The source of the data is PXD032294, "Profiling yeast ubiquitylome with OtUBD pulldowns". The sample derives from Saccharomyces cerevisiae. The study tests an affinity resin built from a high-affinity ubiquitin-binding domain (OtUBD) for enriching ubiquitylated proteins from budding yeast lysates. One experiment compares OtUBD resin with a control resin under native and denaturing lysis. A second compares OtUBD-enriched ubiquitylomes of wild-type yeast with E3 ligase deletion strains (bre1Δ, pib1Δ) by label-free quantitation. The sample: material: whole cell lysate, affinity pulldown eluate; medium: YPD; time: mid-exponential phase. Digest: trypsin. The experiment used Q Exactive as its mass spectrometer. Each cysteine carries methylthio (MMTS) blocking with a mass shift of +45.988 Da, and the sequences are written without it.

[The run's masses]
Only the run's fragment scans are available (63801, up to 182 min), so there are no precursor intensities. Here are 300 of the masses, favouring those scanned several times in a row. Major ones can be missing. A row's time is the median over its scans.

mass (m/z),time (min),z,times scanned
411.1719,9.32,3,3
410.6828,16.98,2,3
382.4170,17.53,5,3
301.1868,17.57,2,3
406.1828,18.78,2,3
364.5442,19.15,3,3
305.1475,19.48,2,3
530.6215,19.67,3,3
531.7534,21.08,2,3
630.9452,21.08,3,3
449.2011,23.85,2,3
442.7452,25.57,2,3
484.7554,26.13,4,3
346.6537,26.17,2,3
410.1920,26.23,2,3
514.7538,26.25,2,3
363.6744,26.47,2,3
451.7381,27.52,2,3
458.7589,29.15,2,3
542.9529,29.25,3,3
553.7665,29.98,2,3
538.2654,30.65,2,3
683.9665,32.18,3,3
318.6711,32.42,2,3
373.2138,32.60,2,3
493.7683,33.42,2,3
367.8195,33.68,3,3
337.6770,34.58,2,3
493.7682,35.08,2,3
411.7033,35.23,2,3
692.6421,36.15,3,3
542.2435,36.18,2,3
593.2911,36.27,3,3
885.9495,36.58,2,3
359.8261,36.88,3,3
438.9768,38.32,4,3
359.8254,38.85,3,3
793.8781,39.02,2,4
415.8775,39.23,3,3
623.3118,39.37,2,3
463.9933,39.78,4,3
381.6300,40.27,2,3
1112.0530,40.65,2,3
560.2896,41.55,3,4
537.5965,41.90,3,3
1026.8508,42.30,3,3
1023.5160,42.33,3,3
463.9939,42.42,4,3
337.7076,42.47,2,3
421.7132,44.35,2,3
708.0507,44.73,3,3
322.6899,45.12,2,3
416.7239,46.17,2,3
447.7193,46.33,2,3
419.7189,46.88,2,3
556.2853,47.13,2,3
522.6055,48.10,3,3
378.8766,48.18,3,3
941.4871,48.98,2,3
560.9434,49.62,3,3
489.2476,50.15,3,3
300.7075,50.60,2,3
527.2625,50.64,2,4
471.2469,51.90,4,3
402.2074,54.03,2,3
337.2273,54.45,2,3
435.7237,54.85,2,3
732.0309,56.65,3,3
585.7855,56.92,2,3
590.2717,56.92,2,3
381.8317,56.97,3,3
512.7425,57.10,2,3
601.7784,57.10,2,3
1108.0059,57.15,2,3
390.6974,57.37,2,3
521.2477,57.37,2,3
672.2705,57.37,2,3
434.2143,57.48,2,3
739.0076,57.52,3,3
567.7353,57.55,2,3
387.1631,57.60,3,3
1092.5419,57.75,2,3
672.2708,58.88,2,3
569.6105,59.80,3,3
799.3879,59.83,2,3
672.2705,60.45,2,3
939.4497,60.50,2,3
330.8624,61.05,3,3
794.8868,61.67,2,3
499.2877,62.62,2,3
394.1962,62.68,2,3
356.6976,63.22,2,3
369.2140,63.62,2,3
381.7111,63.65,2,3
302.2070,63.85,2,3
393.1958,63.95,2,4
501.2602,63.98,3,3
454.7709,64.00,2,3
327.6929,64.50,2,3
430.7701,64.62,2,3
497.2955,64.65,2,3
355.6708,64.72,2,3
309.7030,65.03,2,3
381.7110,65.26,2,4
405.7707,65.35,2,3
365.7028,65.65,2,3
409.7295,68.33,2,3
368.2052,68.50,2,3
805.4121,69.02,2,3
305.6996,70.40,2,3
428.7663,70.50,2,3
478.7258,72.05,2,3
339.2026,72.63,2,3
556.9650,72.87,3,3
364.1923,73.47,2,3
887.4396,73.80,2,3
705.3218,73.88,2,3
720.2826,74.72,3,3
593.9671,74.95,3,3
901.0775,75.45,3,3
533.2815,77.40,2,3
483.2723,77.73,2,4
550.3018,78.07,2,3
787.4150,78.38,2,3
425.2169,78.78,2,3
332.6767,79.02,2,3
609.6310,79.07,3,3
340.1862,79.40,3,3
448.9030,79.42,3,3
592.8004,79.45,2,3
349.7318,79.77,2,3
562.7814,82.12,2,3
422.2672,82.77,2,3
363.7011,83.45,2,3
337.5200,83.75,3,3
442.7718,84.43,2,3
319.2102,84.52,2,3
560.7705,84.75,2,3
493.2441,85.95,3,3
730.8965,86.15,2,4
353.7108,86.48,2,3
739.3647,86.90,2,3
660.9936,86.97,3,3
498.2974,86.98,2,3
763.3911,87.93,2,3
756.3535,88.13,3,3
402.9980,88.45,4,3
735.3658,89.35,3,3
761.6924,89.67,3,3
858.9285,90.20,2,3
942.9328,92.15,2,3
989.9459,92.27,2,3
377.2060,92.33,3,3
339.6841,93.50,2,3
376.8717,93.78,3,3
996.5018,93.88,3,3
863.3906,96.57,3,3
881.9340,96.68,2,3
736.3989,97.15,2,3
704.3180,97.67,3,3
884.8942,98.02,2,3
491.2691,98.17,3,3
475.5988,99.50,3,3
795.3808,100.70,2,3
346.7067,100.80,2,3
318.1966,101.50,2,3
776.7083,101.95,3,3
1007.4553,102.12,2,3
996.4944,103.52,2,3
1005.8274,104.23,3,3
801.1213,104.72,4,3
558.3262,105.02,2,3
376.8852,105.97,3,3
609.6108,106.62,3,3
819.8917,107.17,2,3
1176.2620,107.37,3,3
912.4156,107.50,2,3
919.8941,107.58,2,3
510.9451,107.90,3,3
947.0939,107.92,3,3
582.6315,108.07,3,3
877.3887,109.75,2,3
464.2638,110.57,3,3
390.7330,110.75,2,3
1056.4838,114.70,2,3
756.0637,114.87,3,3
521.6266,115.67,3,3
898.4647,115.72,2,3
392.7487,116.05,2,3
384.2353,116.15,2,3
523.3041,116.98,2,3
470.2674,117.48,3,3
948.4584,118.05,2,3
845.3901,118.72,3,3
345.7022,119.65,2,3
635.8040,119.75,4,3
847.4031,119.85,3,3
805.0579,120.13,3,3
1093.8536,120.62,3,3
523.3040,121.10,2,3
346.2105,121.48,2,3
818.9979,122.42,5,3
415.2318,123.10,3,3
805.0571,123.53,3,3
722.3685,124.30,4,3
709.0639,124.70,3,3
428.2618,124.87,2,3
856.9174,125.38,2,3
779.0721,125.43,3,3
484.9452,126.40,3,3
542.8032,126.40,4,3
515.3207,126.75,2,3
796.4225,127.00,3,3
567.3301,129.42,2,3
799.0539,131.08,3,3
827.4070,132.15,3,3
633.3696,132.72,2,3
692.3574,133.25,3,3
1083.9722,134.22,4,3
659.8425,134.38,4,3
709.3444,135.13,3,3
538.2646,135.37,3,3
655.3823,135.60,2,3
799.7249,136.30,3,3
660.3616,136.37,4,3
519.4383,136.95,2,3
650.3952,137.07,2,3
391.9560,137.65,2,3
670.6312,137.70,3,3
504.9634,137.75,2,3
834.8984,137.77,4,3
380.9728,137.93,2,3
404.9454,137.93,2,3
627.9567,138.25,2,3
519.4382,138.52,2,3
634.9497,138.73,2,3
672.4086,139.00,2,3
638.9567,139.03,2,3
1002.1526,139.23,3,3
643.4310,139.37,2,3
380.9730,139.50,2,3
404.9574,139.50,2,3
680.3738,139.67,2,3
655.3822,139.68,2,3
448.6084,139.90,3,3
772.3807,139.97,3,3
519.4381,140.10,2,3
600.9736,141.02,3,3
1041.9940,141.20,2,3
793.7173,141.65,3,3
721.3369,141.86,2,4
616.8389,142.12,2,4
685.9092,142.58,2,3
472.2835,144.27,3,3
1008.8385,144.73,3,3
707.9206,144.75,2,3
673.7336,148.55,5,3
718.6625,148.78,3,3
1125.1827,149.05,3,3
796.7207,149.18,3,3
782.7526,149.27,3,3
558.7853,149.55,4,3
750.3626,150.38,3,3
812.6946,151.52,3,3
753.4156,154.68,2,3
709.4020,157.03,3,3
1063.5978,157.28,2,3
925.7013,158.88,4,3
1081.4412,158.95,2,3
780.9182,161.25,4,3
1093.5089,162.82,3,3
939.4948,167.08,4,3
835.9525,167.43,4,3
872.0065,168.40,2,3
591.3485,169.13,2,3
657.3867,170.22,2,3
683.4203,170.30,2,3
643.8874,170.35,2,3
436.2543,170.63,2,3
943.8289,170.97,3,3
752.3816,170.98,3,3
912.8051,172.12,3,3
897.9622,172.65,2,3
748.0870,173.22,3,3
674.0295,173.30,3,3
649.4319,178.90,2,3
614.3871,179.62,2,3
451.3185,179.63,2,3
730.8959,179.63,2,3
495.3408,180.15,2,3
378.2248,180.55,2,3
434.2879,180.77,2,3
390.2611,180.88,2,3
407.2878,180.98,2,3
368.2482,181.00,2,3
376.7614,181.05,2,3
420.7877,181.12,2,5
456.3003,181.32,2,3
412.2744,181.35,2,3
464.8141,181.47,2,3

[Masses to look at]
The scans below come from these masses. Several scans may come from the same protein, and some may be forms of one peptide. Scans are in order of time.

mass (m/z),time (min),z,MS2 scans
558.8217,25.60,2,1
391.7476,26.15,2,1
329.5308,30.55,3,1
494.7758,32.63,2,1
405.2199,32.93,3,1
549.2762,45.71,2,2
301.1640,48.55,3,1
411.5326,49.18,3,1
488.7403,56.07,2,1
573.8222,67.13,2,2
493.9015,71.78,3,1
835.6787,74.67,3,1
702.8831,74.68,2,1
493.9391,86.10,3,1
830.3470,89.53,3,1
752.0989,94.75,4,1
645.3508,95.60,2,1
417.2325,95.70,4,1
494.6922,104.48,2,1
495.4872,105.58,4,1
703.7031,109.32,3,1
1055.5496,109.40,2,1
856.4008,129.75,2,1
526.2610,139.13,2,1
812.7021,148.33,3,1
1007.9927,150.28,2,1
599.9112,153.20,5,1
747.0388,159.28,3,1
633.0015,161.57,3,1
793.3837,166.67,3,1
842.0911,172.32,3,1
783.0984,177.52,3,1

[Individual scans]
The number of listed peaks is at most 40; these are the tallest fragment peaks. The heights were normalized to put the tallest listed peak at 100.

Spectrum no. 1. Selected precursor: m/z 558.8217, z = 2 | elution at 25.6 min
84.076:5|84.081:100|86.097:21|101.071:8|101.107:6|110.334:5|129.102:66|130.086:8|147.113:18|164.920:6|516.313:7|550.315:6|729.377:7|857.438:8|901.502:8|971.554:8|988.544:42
Fragment ions: y1 147.11 | y4 516.31 | y8 901.50 | y9 988.54 | b7 729.38 | b8 857.44 | y1-H2O 129.10 | y1-NH3 130.09 | a1 101.11 | precursor-NH3++ 550.32 | K-NH3 immonium 84.08 | L/I immonium 86.10 | Q immonium 101.07
Best hit: KSGTQVQQIK [secure]
From: Pumilio homology domain family member 6 (PUF6, Q04373)

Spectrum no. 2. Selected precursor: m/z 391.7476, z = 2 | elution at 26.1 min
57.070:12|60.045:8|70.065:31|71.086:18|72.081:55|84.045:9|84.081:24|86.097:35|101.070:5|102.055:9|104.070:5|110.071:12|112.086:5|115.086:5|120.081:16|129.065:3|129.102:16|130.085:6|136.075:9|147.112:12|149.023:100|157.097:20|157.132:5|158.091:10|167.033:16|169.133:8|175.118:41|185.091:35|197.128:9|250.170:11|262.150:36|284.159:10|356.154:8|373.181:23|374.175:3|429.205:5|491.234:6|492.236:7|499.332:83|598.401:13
Fragment ions: y1 175.12 | y4 499.33 | y4++ 250.17 | y5 598.40 | b2 185.09 | b3 284.16 | y1-NH3 158.09 | a1 60.05 | a2 157.10 | int. PV-CO 169.13 | int. PV 197.13 | P immonium 70.07 | V immonium 72.08 | K-NH3 immonium 84.08 | R-NH3 immonium 112.09
Best hit: SPVPVKR [probable]
From: Eukaryotic translation initiation factor 3 subunit I (TIF34, P40217)

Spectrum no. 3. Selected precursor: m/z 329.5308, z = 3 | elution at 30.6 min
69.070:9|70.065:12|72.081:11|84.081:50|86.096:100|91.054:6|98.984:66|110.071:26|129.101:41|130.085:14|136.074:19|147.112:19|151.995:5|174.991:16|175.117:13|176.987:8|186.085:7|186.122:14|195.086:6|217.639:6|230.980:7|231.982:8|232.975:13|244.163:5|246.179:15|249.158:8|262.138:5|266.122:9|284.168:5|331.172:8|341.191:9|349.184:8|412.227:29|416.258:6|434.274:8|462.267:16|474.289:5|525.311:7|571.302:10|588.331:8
Fragment ions: y1 147.11 | y2 284.17 | y3 341.19 | y4 412.23 | y5 525.31 | b2 186.12 | b3 349.18 | b4 462.27 | y1-H2O 129.10 | y1-NH3 130.09 | b3-H2O 331.17 | a4 434.27 | int. GH 195.09 | int. AGH 266.12 | K-NH3 immonium 84.08 | L/I immonium 86.10 | H immonium 110.07 | Y immonium 136.07
Best hit: GKYIIAGHK [secure]
From: Eukaryotic translation initiation factor 3 subunit I (TIF34, P40217)

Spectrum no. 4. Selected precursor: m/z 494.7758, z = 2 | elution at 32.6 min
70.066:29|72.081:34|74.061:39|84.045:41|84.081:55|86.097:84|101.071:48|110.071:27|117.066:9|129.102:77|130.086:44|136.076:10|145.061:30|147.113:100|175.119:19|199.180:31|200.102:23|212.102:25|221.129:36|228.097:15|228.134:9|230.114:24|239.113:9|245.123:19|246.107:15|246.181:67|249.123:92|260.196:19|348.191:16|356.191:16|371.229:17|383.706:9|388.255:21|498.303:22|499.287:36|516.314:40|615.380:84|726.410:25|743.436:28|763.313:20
Fragment ions: y1 147.11 | y2 260.20 | y3 388.26 | y4 516.31 | y5 615.38 | y6 743.44 | b2 145.06 | b3 246.11 | y1-H2O 129.10 | y1-NH3 130.09 | y3-NH3 371.23 | y4-H2O 498.30 | y4-NH3 499.29 | y6-NH3 726.41 | b3-H2O 228.10 | a2 117.07 | int. TQ-H2O 212.10 | int. QV 228.13 | int. TQ 230.11 | int. QVQ 356.19 | V immonium 72.08 | T immonium 74.06 | Q-NH3 immonium 84.05 | K-NH3 immonium 84.08 | L/I immonium 86.10 | Q immonium 101.07
Best hit: SGTQVQQIK [secure]
From: Pumilio homology domain family member 6 (PUF6, Q04373)

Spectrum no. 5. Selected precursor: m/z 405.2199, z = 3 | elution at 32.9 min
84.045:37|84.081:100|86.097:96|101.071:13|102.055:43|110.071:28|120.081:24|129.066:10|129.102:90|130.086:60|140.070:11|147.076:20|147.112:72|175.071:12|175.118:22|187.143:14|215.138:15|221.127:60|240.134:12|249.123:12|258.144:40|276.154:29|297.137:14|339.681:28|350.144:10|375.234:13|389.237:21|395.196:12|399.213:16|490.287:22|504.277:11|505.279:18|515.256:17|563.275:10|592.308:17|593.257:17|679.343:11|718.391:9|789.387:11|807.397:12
Fragment ions: y1 147.11 | y2 276.15 | y3 389.24 | y4 490.29 | y6 718.39 | y1-H2O 129.10 | y1-NH3 130.09 | y2-H2O 258.14 | b3-H2O 350.14 | b5-H2O++ 297.14 | b7-H2O 807.40 | a1 102.06 | precursor-H2O+++ 399.21 | int. LT-CO 187.14 | int. LT 215.14 | E-H2O immonium 84.05 | K-NH3 immonium 84.08 | L/I immonium 86.10 | H immonium 110.07
Best hit: ETHKDLTIEK [secure]
From: Pumilio homology domain family member 6 (PUF6, Q04373)

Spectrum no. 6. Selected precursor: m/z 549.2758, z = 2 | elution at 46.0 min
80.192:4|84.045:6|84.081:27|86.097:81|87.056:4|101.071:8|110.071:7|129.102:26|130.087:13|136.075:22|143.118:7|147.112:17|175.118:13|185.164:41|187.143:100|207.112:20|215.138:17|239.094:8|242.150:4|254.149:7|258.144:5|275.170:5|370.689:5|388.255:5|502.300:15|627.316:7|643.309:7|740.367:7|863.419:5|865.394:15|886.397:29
Fragment ions: no assignments
Best hit: no confident match

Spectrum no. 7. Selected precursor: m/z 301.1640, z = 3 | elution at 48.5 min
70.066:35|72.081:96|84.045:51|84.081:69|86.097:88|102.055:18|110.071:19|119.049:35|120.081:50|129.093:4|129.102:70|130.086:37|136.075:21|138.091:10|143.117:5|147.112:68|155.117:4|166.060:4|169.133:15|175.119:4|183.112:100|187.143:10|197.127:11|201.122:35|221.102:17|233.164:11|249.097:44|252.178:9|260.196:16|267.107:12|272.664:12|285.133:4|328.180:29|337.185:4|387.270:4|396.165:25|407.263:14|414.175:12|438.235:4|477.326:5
Fragment ions: y1 147.11 | y2 260.20 | y3 407.26 | y4++ 272.66 | y5++ 337.19 | y1-H2O 129.10 | y1-NH3 130.09 | y5-H2O++ 328.18 | a1 102.06 | a2 201.12 | int. EH-H2O 249.10 | int. EH 267.11 | int. HF 285.13 | int. EHF-H2O 396.17 | int. EHF 414.18 | V immonium 72.08 | E-H2O immonium 84.05 | K-NH3 immonium 84.08 | L/I immonium 86.10 | H immonium 110.07 | F immonium 120.08
Best hit: EVEHFIK [secure]
From: Delta(7)-sterol 5(6)-desaturase ERG3 (ERG3, P32353)

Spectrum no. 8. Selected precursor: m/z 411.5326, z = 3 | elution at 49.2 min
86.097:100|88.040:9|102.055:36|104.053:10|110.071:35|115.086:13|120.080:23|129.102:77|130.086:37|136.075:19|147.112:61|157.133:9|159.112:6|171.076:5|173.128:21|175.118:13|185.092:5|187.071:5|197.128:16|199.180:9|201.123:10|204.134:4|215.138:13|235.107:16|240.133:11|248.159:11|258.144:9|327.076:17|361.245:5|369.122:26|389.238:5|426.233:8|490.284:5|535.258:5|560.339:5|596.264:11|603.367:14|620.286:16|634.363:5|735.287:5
Fragment ions: y1 147.11 | y2 248.16 | y3 361.25 | y4 490.28 | y5 603.37 | y1-H2O 129.10 | y1-NH3 130.09 | y7-H2O++ 426.23 | b2-CH4SO 171.08 | int. LT-H2O 197.13 | int. LT 215.14 | L/I immonium 86.10 | E immonium 102.06 | M immonium 104.05 | H immonium 110.07
Best hit: M(ox)SEEHLELTK [secure]
From: IML2-like protein YKR018C (YKR018C, P36114) (or a close relative)

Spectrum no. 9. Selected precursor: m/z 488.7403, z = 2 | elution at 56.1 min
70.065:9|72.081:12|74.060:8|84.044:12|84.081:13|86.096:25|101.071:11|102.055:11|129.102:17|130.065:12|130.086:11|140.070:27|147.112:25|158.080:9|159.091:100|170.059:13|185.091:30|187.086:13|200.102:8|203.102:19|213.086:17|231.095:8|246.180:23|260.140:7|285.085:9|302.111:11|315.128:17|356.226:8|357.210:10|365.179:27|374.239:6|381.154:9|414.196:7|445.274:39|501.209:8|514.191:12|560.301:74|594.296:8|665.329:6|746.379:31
Fragment ions: y1 147.11 | y2 246.18 | y3 374.24 | y4 445.27 | y5 560.30 | y6 746.38 | b2 231.10 | y1-H2O 129.10 | y1-NH3 130.09 | y3-H2O 356.23 | y3-NH3 357.21 | y6-NH3++ 365.18 | b2-H2O 213.09 | b4-H2O 514.19 | a1 102.06 | a2 203.10 | int. AQ 200.10 | int. WD 302.11 | int. DAQ 315.13 | int. DAQV 414.20 | int. WDAQ 501.21 | V immonium 72.08 | T immonium 74.06 | E-H2O immonium 84.04 | K-NH3 immonium 84.08 | Q immonium 101.07 | W immonium 159.09
Best hit: ETWDAQVK [secure]
From: Delta(7)-sterol 5(6)-desaturase ERG3 (ERG3, P32353)

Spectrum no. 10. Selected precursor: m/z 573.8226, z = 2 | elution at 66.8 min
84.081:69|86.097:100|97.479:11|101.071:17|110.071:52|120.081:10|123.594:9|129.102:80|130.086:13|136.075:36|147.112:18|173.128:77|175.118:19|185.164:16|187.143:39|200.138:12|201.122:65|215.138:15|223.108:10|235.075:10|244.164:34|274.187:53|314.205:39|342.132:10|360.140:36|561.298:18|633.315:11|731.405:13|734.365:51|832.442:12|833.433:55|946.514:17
Fragment ions: y1 147.11 | y6 633.32 | y7 734.37 | y8 833.43 | y9 946.51 | b2 201.12 | b3 314.21 | y1-H2O 129.10 | y1-NH3 130.09 | a2 173.13 | K-NH3 immonium 84.08 | L/I immonium 86.10 | Q immonium 101.07
Best hit: SLLVTSAAQEK [secure]
From: Lipid droplet organization protein LDO45 (LDO45, P40218)

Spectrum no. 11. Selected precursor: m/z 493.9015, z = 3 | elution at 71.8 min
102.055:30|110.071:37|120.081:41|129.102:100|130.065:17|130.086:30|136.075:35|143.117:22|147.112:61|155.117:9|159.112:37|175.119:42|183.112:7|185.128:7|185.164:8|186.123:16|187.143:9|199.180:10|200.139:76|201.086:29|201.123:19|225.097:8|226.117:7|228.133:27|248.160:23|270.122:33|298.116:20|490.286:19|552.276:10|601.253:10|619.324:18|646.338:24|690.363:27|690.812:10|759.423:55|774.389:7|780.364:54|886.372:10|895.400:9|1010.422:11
Fragment ions: y1 175.12 | y4 552.28 | y6 780.36 | y7 895.40 | y8 1010.42 | y13++ 690.81 | a2 129.10 | a3 186.12 | E immonium 102.06 | F immonium 120.08
Best hit: VGGAGKDDPMETFR [probable]
From: pH-response regulator protein palF/RIM8 (RIM8, P53179)

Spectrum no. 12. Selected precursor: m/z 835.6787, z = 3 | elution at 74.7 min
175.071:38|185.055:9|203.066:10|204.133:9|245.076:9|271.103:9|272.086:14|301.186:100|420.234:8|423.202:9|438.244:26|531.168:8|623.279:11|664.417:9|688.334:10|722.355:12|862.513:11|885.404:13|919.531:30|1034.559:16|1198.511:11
Fragment ions: y2 204.13 | y3 301.19 | y4 438.24 | y6 664.42 | y8 862.51 | y9 919.53 | y10 1034.56 | b2 203.07 | y4-H2O 420.23 | b2-H2O 185.06 | b3-H2O 272.09 | a2 175.07 | int. ED 245.08
Best hit: DSSNSEDSEDEEM(ox)DGPTLLHPGK [probable]
From: IML2-like protein YKR018C (YKR018C, P36114) (or a close relative)

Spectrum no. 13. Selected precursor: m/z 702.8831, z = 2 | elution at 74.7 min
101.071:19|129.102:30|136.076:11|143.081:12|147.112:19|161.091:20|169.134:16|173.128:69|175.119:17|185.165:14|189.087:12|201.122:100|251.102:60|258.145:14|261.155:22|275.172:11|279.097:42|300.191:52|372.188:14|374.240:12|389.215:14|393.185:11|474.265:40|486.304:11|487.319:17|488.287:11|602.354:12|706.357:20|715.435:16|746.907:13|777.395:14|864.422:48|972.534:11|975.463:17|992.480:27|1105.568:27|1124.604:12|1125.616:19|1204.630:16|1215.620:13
Fragment ions: y1 147.11 | y2 261.16 | y3 389.22 | y4 488.29 | y6 706.36 | y7 777.40 | y8 864.42 | y9 992.48 | y10 1105.57 | y11 1204.63 | b2 201.12 | b3 300.19 | y1-H2O 129.10 | y3-NH3 372.19 | y9-NH3 975.46 | a2 173.13 | Q immonium 101.07
Best hit: TVVLQSASMVQNK [probable]
From: pH-response regulator protein palF/RIM8 (RIM8, P53179)

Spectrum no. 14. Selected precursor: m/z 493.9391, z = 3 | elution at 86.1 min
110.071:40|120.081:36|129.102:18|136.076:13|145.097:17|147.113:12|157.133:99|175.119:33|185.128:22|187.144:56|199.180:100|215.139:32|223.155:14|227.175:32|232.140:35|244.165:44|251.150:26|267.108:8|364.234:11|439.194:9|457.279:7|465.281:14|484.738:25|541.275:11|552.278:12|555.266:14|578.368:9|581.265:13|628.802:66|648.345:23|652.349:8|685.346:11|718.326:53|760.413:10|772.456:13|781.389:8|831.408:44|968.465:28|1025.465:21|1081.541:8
Fragment ions: y1 175.12 | y4 581.27 | y5 718.33 | y6 831.41 | y7 968.47 | y7++ 484.74 | y8 1081.54 | y8++ 541.28 | y10++ 648.35 | b2 185.13 | a2 157.13 | int. LIH 364.23 | int. TLIH 465.28 | H immonium 110.07 | Y immonium 136.08
Best hit: AITLIHLHQYDR [secure]
From: IML2-like protein YKR018C (YKR018C, P36114) (or a close relative)

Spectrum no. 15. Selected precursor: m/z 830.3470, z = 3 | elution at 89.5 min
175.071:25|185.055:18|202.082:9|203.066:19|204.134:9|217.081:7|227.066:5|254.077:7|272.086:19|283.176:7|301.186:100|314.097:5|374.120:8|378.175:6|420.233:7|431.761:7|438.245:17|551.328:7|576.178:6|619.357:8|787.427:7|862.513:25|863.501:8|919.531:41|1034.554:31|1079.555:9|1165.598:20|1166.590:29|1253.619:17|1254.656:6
Relative to scan 12, this peptide measures about 16.00 Da lighter. The peaks in common include scan 12's b2, y2, y3, y4, y8, y9 and y10.
Fragment ions: y2 204.13 | y3 301.19 | y4 438.25 | y5 551.33 | y8 862.51 | y8++ 431.76 | y9 919.53 | y10 1034.55 | y11 1165.60 | b2 203.07 | y3-H2O 283.18 | y4-H2O 420.23 | b2-H2O 185.06 | b3-H2O 272.09 | a2 175.07 | int. SN 202.08 | int. SE 217.08 | int. EDE 374.12
Best hit: DSSNSEDSEDEEMDGPTLLHPGK [probable]
From: IML2-like protein YKR018C (YKR018C, P36114) (or a close relative)

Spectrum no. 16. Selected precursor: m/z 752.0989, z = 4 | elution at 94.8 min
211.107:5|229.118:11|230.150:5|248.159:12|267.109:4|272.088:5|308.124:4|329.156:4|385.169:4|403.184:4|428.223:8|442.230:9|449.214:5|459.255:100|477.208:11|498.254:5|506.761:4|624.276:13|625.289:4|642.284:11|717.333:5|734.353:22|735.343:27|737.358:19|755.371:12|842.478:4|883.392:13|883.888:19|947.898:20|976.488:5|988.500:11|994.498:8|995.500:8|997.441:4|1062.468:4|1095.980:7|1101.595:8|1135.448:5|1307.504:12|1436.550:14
Fragment ions: y2 248.16 | y4 459.26 | y15++ 883.39 | y16++ 947.90 | y17++ 997.44 | b2 229.12 | b5 642.28 | b6 755.37 | b7++ 442.23 | b8++ 506.76 | y2-H2O 230.15 | b2-H2O 211.11 | b4-H2O 477.21 | b5-H2O 624.28 | b6-H2O 737.36 | b8-H2O 994.50 | b8-NH3 995.50 | b8-NH3++ 498.25 | int. EH 267.11 | y15++ M+1 883.89
Best hit: EVEHFIKEVEGDDNDRIYENDPNTK [probable]
From: Delta(7)-sterol 5(6)-desaturase ERG3 (ERG3, P32353)

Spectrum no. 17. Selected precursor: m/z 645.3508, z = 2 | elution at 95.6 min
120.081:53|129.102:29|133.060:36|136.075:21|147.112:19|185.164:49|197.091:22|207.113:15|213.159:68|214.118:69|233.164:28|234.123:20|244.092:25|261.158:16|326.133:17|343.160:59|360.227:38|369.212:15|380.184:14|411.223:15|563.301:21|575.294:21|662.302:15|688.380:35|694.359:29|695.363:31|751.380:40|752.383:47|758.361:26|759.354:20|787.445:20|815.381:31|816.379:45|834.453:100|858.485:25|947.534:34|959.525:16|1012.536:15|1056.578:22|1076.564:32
Fragment ions: no assignments
Best hit: no reliable match

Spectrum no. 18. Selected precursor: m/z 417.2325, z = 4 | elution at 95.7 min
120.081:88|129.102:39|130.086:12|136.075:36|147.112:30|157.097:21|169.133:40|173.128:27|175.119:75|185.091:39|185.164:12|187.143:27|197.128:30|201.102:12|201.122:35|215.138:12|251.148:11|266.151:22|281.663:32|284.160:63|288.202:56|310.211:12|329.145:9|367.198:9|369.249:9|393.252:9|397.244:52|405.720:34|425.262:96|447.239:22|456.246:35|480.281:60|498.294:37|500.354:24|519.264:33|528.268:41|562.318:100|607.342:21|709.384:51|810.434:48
Fragment ions: y1 175.12 | y2 288.20 | y3 425.26 | y4 562.32 | y4++ 281.66 | y5 709.38 | y6 810.43 | y6++ 405.72 | y7++ 456.25 | y9++ 528.27 | b2 185.09 | b3 284.16 | b4 397.24 | b5 498.29 | y7-H2O++ 447.24 | y9-H2O++ 519.26 | b3-H2O 266.15 | b5-H2O 480.28 | a2 157.10 | a4 369.25 | int. PV-CO 169.13 | int. LT-CO 187.14 | int. PV 197.13 | int. LT 215.14 | int. HI 251.15 | int. PVL 310.21 | F immonium 120.08
Best hit: SPVLTLGSTTFHHIR [secure]
From: AP-2 complex subunit mu (APM4, Q99186)

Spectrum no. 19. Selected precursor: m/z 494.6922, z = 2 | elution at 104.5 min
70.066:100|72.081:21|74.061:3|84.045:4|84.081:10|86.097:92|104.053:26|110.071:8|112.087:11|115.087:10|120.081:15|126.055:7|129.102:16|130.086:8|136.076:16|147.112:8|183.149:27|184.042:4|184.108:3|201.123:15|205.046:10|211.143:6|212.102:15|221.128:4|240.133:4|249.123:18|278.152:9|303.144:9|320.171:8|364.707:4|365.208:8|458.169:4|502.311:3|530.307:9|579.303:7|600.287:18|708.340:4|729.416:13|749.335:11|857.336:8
Fragment ions: y1 147.11 | y2 278.15 | y5 579.30 | y6 708.34 | y7 857.34 | y1-H2O 129.10 | y1-NH3 130.09 | E-H2O immonium 84.05 | K-NH3 immonium 84.08 | L/I immonium 86.10 | M immonium 104.05
Best hit: MCEMGLMK [secure]
From: IML2-like protein YKR018C (YKR018C, P36114) (or a close relative)

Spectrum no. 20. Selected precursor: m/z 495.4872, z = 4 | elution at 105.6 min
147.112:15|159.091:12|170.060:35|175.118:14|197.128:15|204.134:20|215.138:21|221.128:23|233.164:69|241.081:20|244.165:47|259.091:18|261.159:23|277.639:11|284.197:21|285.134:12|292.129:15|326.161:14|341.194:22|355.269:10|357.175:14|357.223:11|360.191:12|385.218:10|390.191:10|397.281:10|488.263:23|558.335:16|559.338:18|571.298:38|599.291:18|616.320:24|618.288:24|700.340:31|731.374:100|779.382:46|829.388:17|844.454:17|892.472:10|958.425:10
Fragment ions: y1 147.11 | y2 204.13 | y3 341.19 | y4 488.26 | y5 616.32 | y6 779.38 | y6++ 390.19 | y7 892.47 | b4 571.30 | b5 700.34 | b6 829.39 | b7 958.43 | y5-NH3 599.29 | b2-NH3 326.16 | b4-NH3++ 277.64 | int. RID 385.22 | W immonium 159.09
Best hit: WRIDEEEEIYQFHGK [secure]
From: Protein PER1 (PER1, P25625)

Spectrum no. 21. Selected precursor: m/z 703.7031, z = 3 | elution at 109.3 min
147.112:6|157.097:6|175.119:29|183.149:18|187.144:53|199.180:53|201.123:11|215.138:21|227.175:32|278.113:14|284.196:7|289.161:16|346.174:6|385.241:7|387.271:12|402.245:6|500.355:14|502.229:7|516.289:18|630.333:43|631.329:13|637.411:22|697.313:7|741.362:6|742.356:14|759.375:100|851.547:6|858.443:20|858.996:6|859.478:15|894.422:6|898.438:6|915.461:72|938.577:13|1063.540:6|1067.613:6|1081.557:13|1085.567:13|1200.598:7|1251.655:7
Fragment ions: y1 175.12 | y2 289.16 | y3 402.25 | y4 516.29 | y5 630.33 | y6 759.38 | y7 858.44 | y8 915.46 | y10 1085.57 | y11 1200.60 | b2 227.18 | b3 284.20 | b4 385.24 | b11 1081.56 | b13 1251.66 | y6-H2O 741.36 | y6-NH3 742.36 | y8-NH3 898.44 | b11-H2O 1063.54 | a2 199.18 | int. GV 157.10
Best hit: IIGTPIGEQN(deam)GLGVENNINR [secure]
From: pH-response regulator protein palF/RIM8 (RIM8, P53179)

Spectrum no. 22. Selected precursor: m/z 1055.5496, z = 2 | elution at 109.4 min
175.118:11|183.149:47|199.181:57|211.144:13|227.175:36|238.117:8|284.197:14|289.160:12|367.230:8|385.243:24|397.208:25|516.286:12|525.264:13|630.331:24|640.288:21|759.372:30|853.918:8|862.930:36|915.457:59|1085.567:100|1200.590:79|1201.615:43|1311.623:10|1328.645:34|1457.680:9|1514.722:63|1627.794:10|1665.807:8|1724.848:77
Fragment ions: y1 175.12 | y2 289.16 | y4 516.29 | y5 630.33 | y6 759.37 | y8 915.46 | y10 1085.57 | y11 1200.59 | y12 1328.65 | y13 1457.68 | y14 1514.72 | y15 1627.79 | y16 1724.85 | y16++ 862.93 | b2 227.18 | b3 284.20 | b4 385.24 | y12-NH3 1311.62 | y16-H2O++ 853.92 | b4-H2O 367.23 | a2 199.18 | int. PI-CO 183.15 | int. PI 211.14 | int. PIGE 397.21 | int. PIGEQ 525.26 | int. PIGEQN(deam) 640.29
Best hit: IIGTPIGEQN(deam)GLGVENNINR picked at isotope +1 [probable]
From: pH-response regulator protein palF/RIM8 (RIM8, P53179)

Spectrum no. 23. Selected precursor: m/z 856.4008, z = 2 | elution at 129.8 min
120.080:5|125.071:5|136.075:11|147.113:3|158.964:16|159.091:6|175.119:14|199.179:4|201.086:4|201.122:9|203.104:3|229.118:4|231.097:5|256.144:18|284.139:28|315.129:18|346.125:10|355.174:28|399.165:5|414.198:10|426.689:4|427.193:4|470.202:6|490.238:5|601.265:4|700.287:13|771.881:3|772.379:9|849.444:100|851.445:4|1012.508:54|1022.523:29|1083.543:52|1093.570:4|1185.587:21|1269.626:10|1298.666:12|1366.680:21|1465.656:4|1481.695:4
Fragment ions: y1 175.12 | y7 849.44 | y8 1012.51 | y9 1083.54 | y10 1269.63 | y11 1366.68 | y12 1481.70 | b2 231.10 | b3 346.13 | b6 700.29 | a2 203.10 | int. PW-CO 256.14 | int. PW 284.14 | int. PWA 355.17 | int. DPW 399.17 | int. DPWA 470.20 | Y immonium 136.08 | W immonium 159.09
Best hit: TEDPWAYPTALYER [secure]
From: IML2-like protein YKR018C (YKR018C, P36114) (or a close relative)

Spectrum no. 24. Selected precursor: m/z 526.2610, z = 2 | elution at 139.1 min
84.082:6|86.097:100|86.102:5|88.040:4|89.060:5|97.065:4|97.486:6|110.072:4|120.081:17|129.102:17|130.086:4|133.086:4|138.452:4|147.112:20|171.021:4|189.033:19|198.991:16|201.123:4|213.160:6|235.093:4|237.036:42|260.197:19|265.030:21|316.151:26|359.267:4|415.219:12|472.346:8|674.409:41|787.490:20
Fragment ions: y1 147.11 | y2 260.20 | y3 359.27 | y4 472.35 | y6 674.41 | y7 787.49 | b2 265.03 | y1-H2O 129.10 | y1-NH3 130.09 | a1 88.04 | a2 237.04 | int. IS 201.12 | int. LV 213.16 | int. ISD 316.15 | int. SDLV 415.22 | K-NH3 immonium 84.08 | L/I immonium 86.10
Best hit: DCISDLVLK [secure]
From: Pumilio homology domain family member 6 (PUF6, Q04373)

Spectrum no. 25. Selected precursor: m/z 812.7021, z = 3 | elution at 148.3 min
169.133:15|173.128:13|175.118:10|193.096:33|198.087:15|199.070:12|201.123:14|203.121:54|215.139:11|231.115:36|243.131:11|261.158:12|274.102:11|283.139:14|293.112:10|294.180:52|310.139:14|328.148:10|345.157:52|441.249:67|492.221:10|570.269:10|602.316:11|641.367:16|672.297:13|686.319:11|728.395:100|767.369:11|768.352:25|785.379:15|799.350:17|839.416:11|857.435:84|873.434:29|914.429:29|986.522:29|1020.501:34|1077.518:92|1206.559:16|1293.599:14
Fragment ions: y2 294.18 | y3 441.25 | y5 641.37 | y6 728.40 | y7 857.44 | y8 1020.50 | y9 1077.52 | y10 1206.56 | y11 1293.60 | b2 231.12 | b3 345.16 | b6 672.30 | b7 785.38 | b8 914.43 | y7-H2O 839.42 | b7-H2O 767.37 | b7-NH3 768.35 | a2 203.12 | int. SI-CO 173.13 | int. SI 201.12 | int. TL 215.14 | int. LE 243.13 | int. IF 261.16 | int. SEG 274.10 | int. YE 293.11 | int. PET-H2O 310.14 | int. PET 328.15
Best hit: MVNPETLENDSEGYESSIFFK [secure]
From: pH-response regulator protein palF/RIM8 (RIM8, P53179)

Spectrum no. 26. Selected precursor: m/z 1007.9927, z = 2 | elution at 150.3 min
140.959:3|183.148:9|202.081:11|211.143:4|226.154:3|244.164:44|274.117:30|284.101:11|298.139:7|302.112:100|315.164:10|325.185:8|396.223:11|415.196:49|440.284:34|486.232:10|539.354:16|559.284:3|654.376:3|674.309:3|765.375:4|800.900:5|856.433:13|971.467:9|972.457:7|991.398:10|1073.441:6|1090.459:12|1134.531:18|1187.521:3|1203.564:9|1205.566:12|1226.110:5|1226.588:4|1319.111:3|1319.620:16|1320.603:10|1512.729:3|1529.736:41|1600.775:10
Fragment ions: y2 244.16 | y4 440.28 | y5 539.35 | y6 654.38 | y8 856.43 | y9 971.47 | y10 1134.53 | y11 1205.57 | y12 1319.62 | y14 1529.74 | y14++ 765.38 | y15 1600.78 | y15++ 800.90 | b2 302.11 | b3 415.20 | b4 486.23 | y2-H2O 226.15 | y14-NH3 1512.73 | b2-H2O 284.10 | a2 274.12 | int. PL-CO 183.15 | int. PL 211.14 | int. PLN 325.19 | int. APLN 396.22 | int. PLNAY 559.28 | int. PLNAYD 674.31
Best hit: DWLAPLNAYDSDDVPVPK [secure]
From: pH-response regulator protein palF/RIM8 (RIM8, P53179)

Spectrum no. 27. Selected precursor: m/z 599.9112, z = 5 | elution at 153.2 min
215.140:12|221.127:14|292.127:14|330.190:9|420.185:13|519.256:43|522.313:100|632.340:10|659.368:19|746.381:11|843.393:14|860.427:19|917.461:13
Fragment ions: y4 522.31 | y5 659.37 | y5++ 330.19 | y7 917.46 | b2 292.13 | b3 420.19 | b4 519.26 | b5 632.34 | b6 746.38 | b7 860.43 | b7-NH3 843.39 | int. LT 215.14
Best hit: YQQVLNNILTTFKGDITEEEHPIHR [probable]
From: Pumilio homology domain family member 6 (PUF6, Q04373)

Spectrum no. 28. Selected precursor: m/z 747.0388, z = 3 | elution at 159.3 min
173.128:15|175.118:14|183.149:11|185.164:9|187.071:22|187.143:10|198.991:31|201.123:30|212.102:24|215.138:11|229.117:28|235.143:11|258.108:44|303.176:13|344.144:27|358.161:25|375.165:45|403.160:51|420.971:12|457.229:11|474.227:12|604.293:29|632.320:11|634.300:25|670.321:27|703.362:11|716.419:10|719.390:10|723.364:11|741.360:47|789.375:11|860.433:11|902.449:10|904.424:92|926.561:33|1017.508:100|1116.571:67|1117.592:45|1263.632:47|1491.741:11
Fragment ions: y1 175.12 | y2 303.18 | y5 670.32 | y6 741.36 | y7 904.42 | y8 1017.51 | y9 1116.57 | y10 1263.63 | y10++ 632.32 | y12 1491.74 | y14++ 860.43 | b2 187.07 | b3 258.11 | b4-H2O 403.16 | int. VE-CO 201.12 | int. VE 229.12 | int. VED 344.14 | int. EDL 358.16 | int. VEDL 457.23
Best hit: EGAYVVEDLFVLYATHEQR [secure]
From: Pumilio homology domain family member 6 (PUF6, Q04373)

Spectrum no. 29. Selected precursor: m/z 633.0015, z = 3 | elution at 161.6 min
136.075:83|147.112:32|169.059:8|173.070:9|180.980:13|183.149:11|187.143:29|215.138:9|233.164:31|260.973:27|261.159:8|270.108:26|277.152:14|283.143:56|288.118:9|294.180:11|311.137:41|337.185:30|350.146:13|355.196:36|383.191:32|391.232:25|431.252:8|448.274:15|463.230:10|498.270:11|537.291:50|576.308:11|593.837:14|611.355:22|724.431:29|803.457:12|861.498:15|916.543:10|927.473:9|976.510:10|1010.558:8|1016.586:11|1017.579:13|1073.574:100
Fragment ions: y1 147.11 | y2 294.18 | y4 498.27 | y5 611.36 | y6 724.43 | y7 861.50 | y7++ 431.25 | y8 976.51 | y9 1073.57 | y9++ 537.29 | y10++ 593.84 | b3 288.12 | y2-NH3 277.15 | b2-H2O 169.06 | b3-H2O 270.11 | b4-H2O 383.19 | int. TL-CO 187.14 | int. TL 215.14 | int. FL-CO 233.16 | int. FL 261.16 | int. YF-CO 283.14 | int. YF 311.14 | int. PDH 350.15 | int. LPDH 463.23 | int. PDHII 576.31 | Y immonium 136.08
Best hit: EGTLYFLPDHIIFGFK [secure]
From: Histone chaperone RTT106 (RTT106, P40161)

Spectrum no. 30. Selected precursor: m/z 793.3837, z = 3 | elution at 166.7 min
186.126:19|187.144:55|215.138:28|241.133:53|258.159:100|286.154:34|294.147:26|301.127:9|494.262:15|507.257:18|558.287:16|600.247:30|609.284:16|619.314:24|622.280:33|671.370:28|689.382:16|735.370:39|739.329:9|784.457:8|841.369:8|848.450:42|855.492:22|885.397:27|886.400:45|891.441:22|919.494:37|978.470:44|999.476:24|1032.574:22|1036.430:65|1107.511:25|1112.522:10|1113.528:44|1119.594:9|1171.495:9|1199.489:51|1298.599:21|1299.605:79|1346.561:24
Fragment ions: y2 294.15 | y4 507.26 | y5 622.28 | y6 735.37 | y7 848.45 | y8 919.49 | y9 1032.57 | b5 619.31 | b9 1036.43 | b10 1199.49 | b10++ 600.25 | b11 1346.56 | y5-CH4SO 558.29 | y6-CH4SO 671.37 | y7-CH4SO 784.46 | y8-CH4SO 855.49 | b19-H2O++ 1107.51 | a10 1171.50
Best hit: RVEFSPCGNYFLAILDNVM(ox)K [secure]
From: Eukaryotic translation initiation factor 3 subunit I (TIF34, P40217)

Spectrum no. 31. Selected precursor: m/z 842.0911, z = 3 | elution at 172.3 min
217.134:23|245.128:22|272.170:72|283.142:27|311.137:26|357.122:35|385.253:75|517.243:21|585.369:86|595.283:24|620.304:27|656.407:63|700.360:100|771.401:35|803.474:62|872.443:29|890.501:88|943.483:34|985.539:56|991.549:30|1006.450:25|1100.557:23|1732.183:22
Fragment ions: y2 272.17 | y3 385.25 | y5 585.37 | y6 656.41 | y7 803.47 | y8 890.50 | y9 991.55 | b2 311.14 | b5 595.28 | a2 283.14 | int. PF-CO 217.13 | int. PF 245.13 | int. PFLFD 620.30
Best hit: FYGQVPFLFDMSTTSFASLLPR [probable]
From: Delta(7)-sterol 5(6)-desaturase ERG3 (ERG3, P32353)

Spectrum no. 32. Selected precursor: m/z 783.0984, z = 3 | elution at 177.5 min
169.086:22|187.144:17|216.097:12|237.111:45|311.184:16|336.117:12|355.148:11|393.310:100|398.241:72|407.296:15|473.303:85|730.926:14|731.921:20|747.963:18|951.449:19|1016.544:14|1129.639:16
Fragment ions: no assignments
Best hit: unknown

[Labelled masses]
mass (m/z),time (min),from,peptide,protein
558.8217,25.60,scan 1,KSGTQVQQIK,PUF6
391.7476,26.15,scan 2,SPVPVKR,TIF34
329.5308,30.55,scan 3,GKYIIAGHK,TIF34
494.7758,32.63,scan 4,SGTQVQQIK,PUF6
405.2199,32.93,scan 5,ETHKDLTIEK,PUF6
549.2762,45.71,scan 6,unassigned,-
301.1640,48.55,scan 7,EVEHFIK,ERG3
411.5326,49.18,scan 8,M(ox)SEEHLELTK,YKR018C (or a close relative)
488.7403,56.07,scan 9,ETWDAQVK,ERG3
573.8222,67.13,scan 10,SLLVTSAAQEK,LDO45
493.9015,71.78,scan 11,VGGAGKDDPMETFR,RIM8
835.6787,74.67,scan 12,DSSNSEDSEDEEM(ox)DGPTLLHPGK,YKR018C (or a close relative)
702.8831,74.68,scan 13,TVVLQSASMVQNK,RIM8
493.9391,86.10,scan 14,AITLIHLHQYDR,YKR018C (or a close relative)
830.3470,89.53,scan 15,DSSNSEDSEDEEMDGPTLLHPGK,YKR018C (or a close relative)
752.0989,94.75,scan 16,EVEHFIKEVEGDDNDRIYENDPNTK,ERG3
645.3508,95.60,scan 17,unassigned,-
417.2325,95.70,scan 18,SPVLTLGSTTFHHIR,APM4
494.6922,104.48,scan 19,MCEMGLMK,YKR018C (or a close relative)
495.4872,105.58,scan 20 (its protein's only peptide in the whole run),WRIDEEEEIYQFHGK,PER1 (rests on one peptide)
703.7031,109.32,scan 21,IIGTPIGEQN(deam)GLGVENNINR,RIM8
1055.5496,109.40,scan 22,IIGTPIGEQN(deam)GLGVENNINR picked at isotope +1,RIM8
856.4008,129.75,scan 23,TEDPWAYPTALYER,YKR018C (or a close relative)
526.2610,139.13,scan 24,DCISDLVLK,PUF6
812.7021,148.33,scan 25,MVNPETLENDSEGYESSIFFK,RIM8
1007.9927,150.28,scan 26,DWLAPLNAYDSDDVPVPK,RIM8
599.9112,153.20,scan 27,YQQVLNNILTTFKGDITEEEHPIHR,PUF6
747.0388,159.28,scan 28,EGAYVVEDLFVLYATHEQR,PUF6
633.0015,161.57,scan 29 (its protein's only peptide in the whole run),EGTLYFLPDHIIFGFK,RTT106 (rests on one peptide)
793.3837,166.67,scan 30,RVEFSPCGNYFLAILDNVM(ox)K,TIF34
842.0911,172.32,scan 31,FYGQVPFLFDMSTTSFASLLPR,ERG3
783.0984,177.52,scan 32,unassigned,-

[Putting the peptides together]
- Scans 1, 4, 5, 24, 27 and 28: 6 peptides of Pumilio homology domain family member 6 (PUF6, Q04373). These scans cover residues 119-128, 159-167, 241-259, 276-285 and 525-549 of its 656 residues.
- Scans 2, 3 and 30: 3 peptides of Eukaryotic translation initiation factor 3 subunit I (TIF34, P40217). These scans cover residues 92-117 and 165-173 of its 347 residues.
- Scans 7, 9, 16 and 31: 4 peptides of Delta(7)-sterol 5(6)-desaturase ERG3 (ERG3, P32353). These scans cover residues 65-86 and 330-362 of its 365 residues.
- Scans 8, 12, 14, 15, 19 and 23: 5 peptides of IML2-like protein YKR018C (YKR018C, P36114). These scans cover residues 373-395, 457-468, 501-508, 587-596 and 661-674 of its 725 residues. Each could also come from a close relative.
- Scans 11, 13, 21, 22, 25 and 26: 5 peptides of pH-response regulator protein palF/RIM8 (RIM8, P53179). These scans cover residues 210-222, 308-321, 388-407, 415-435 and 490-507 of its 542 residues.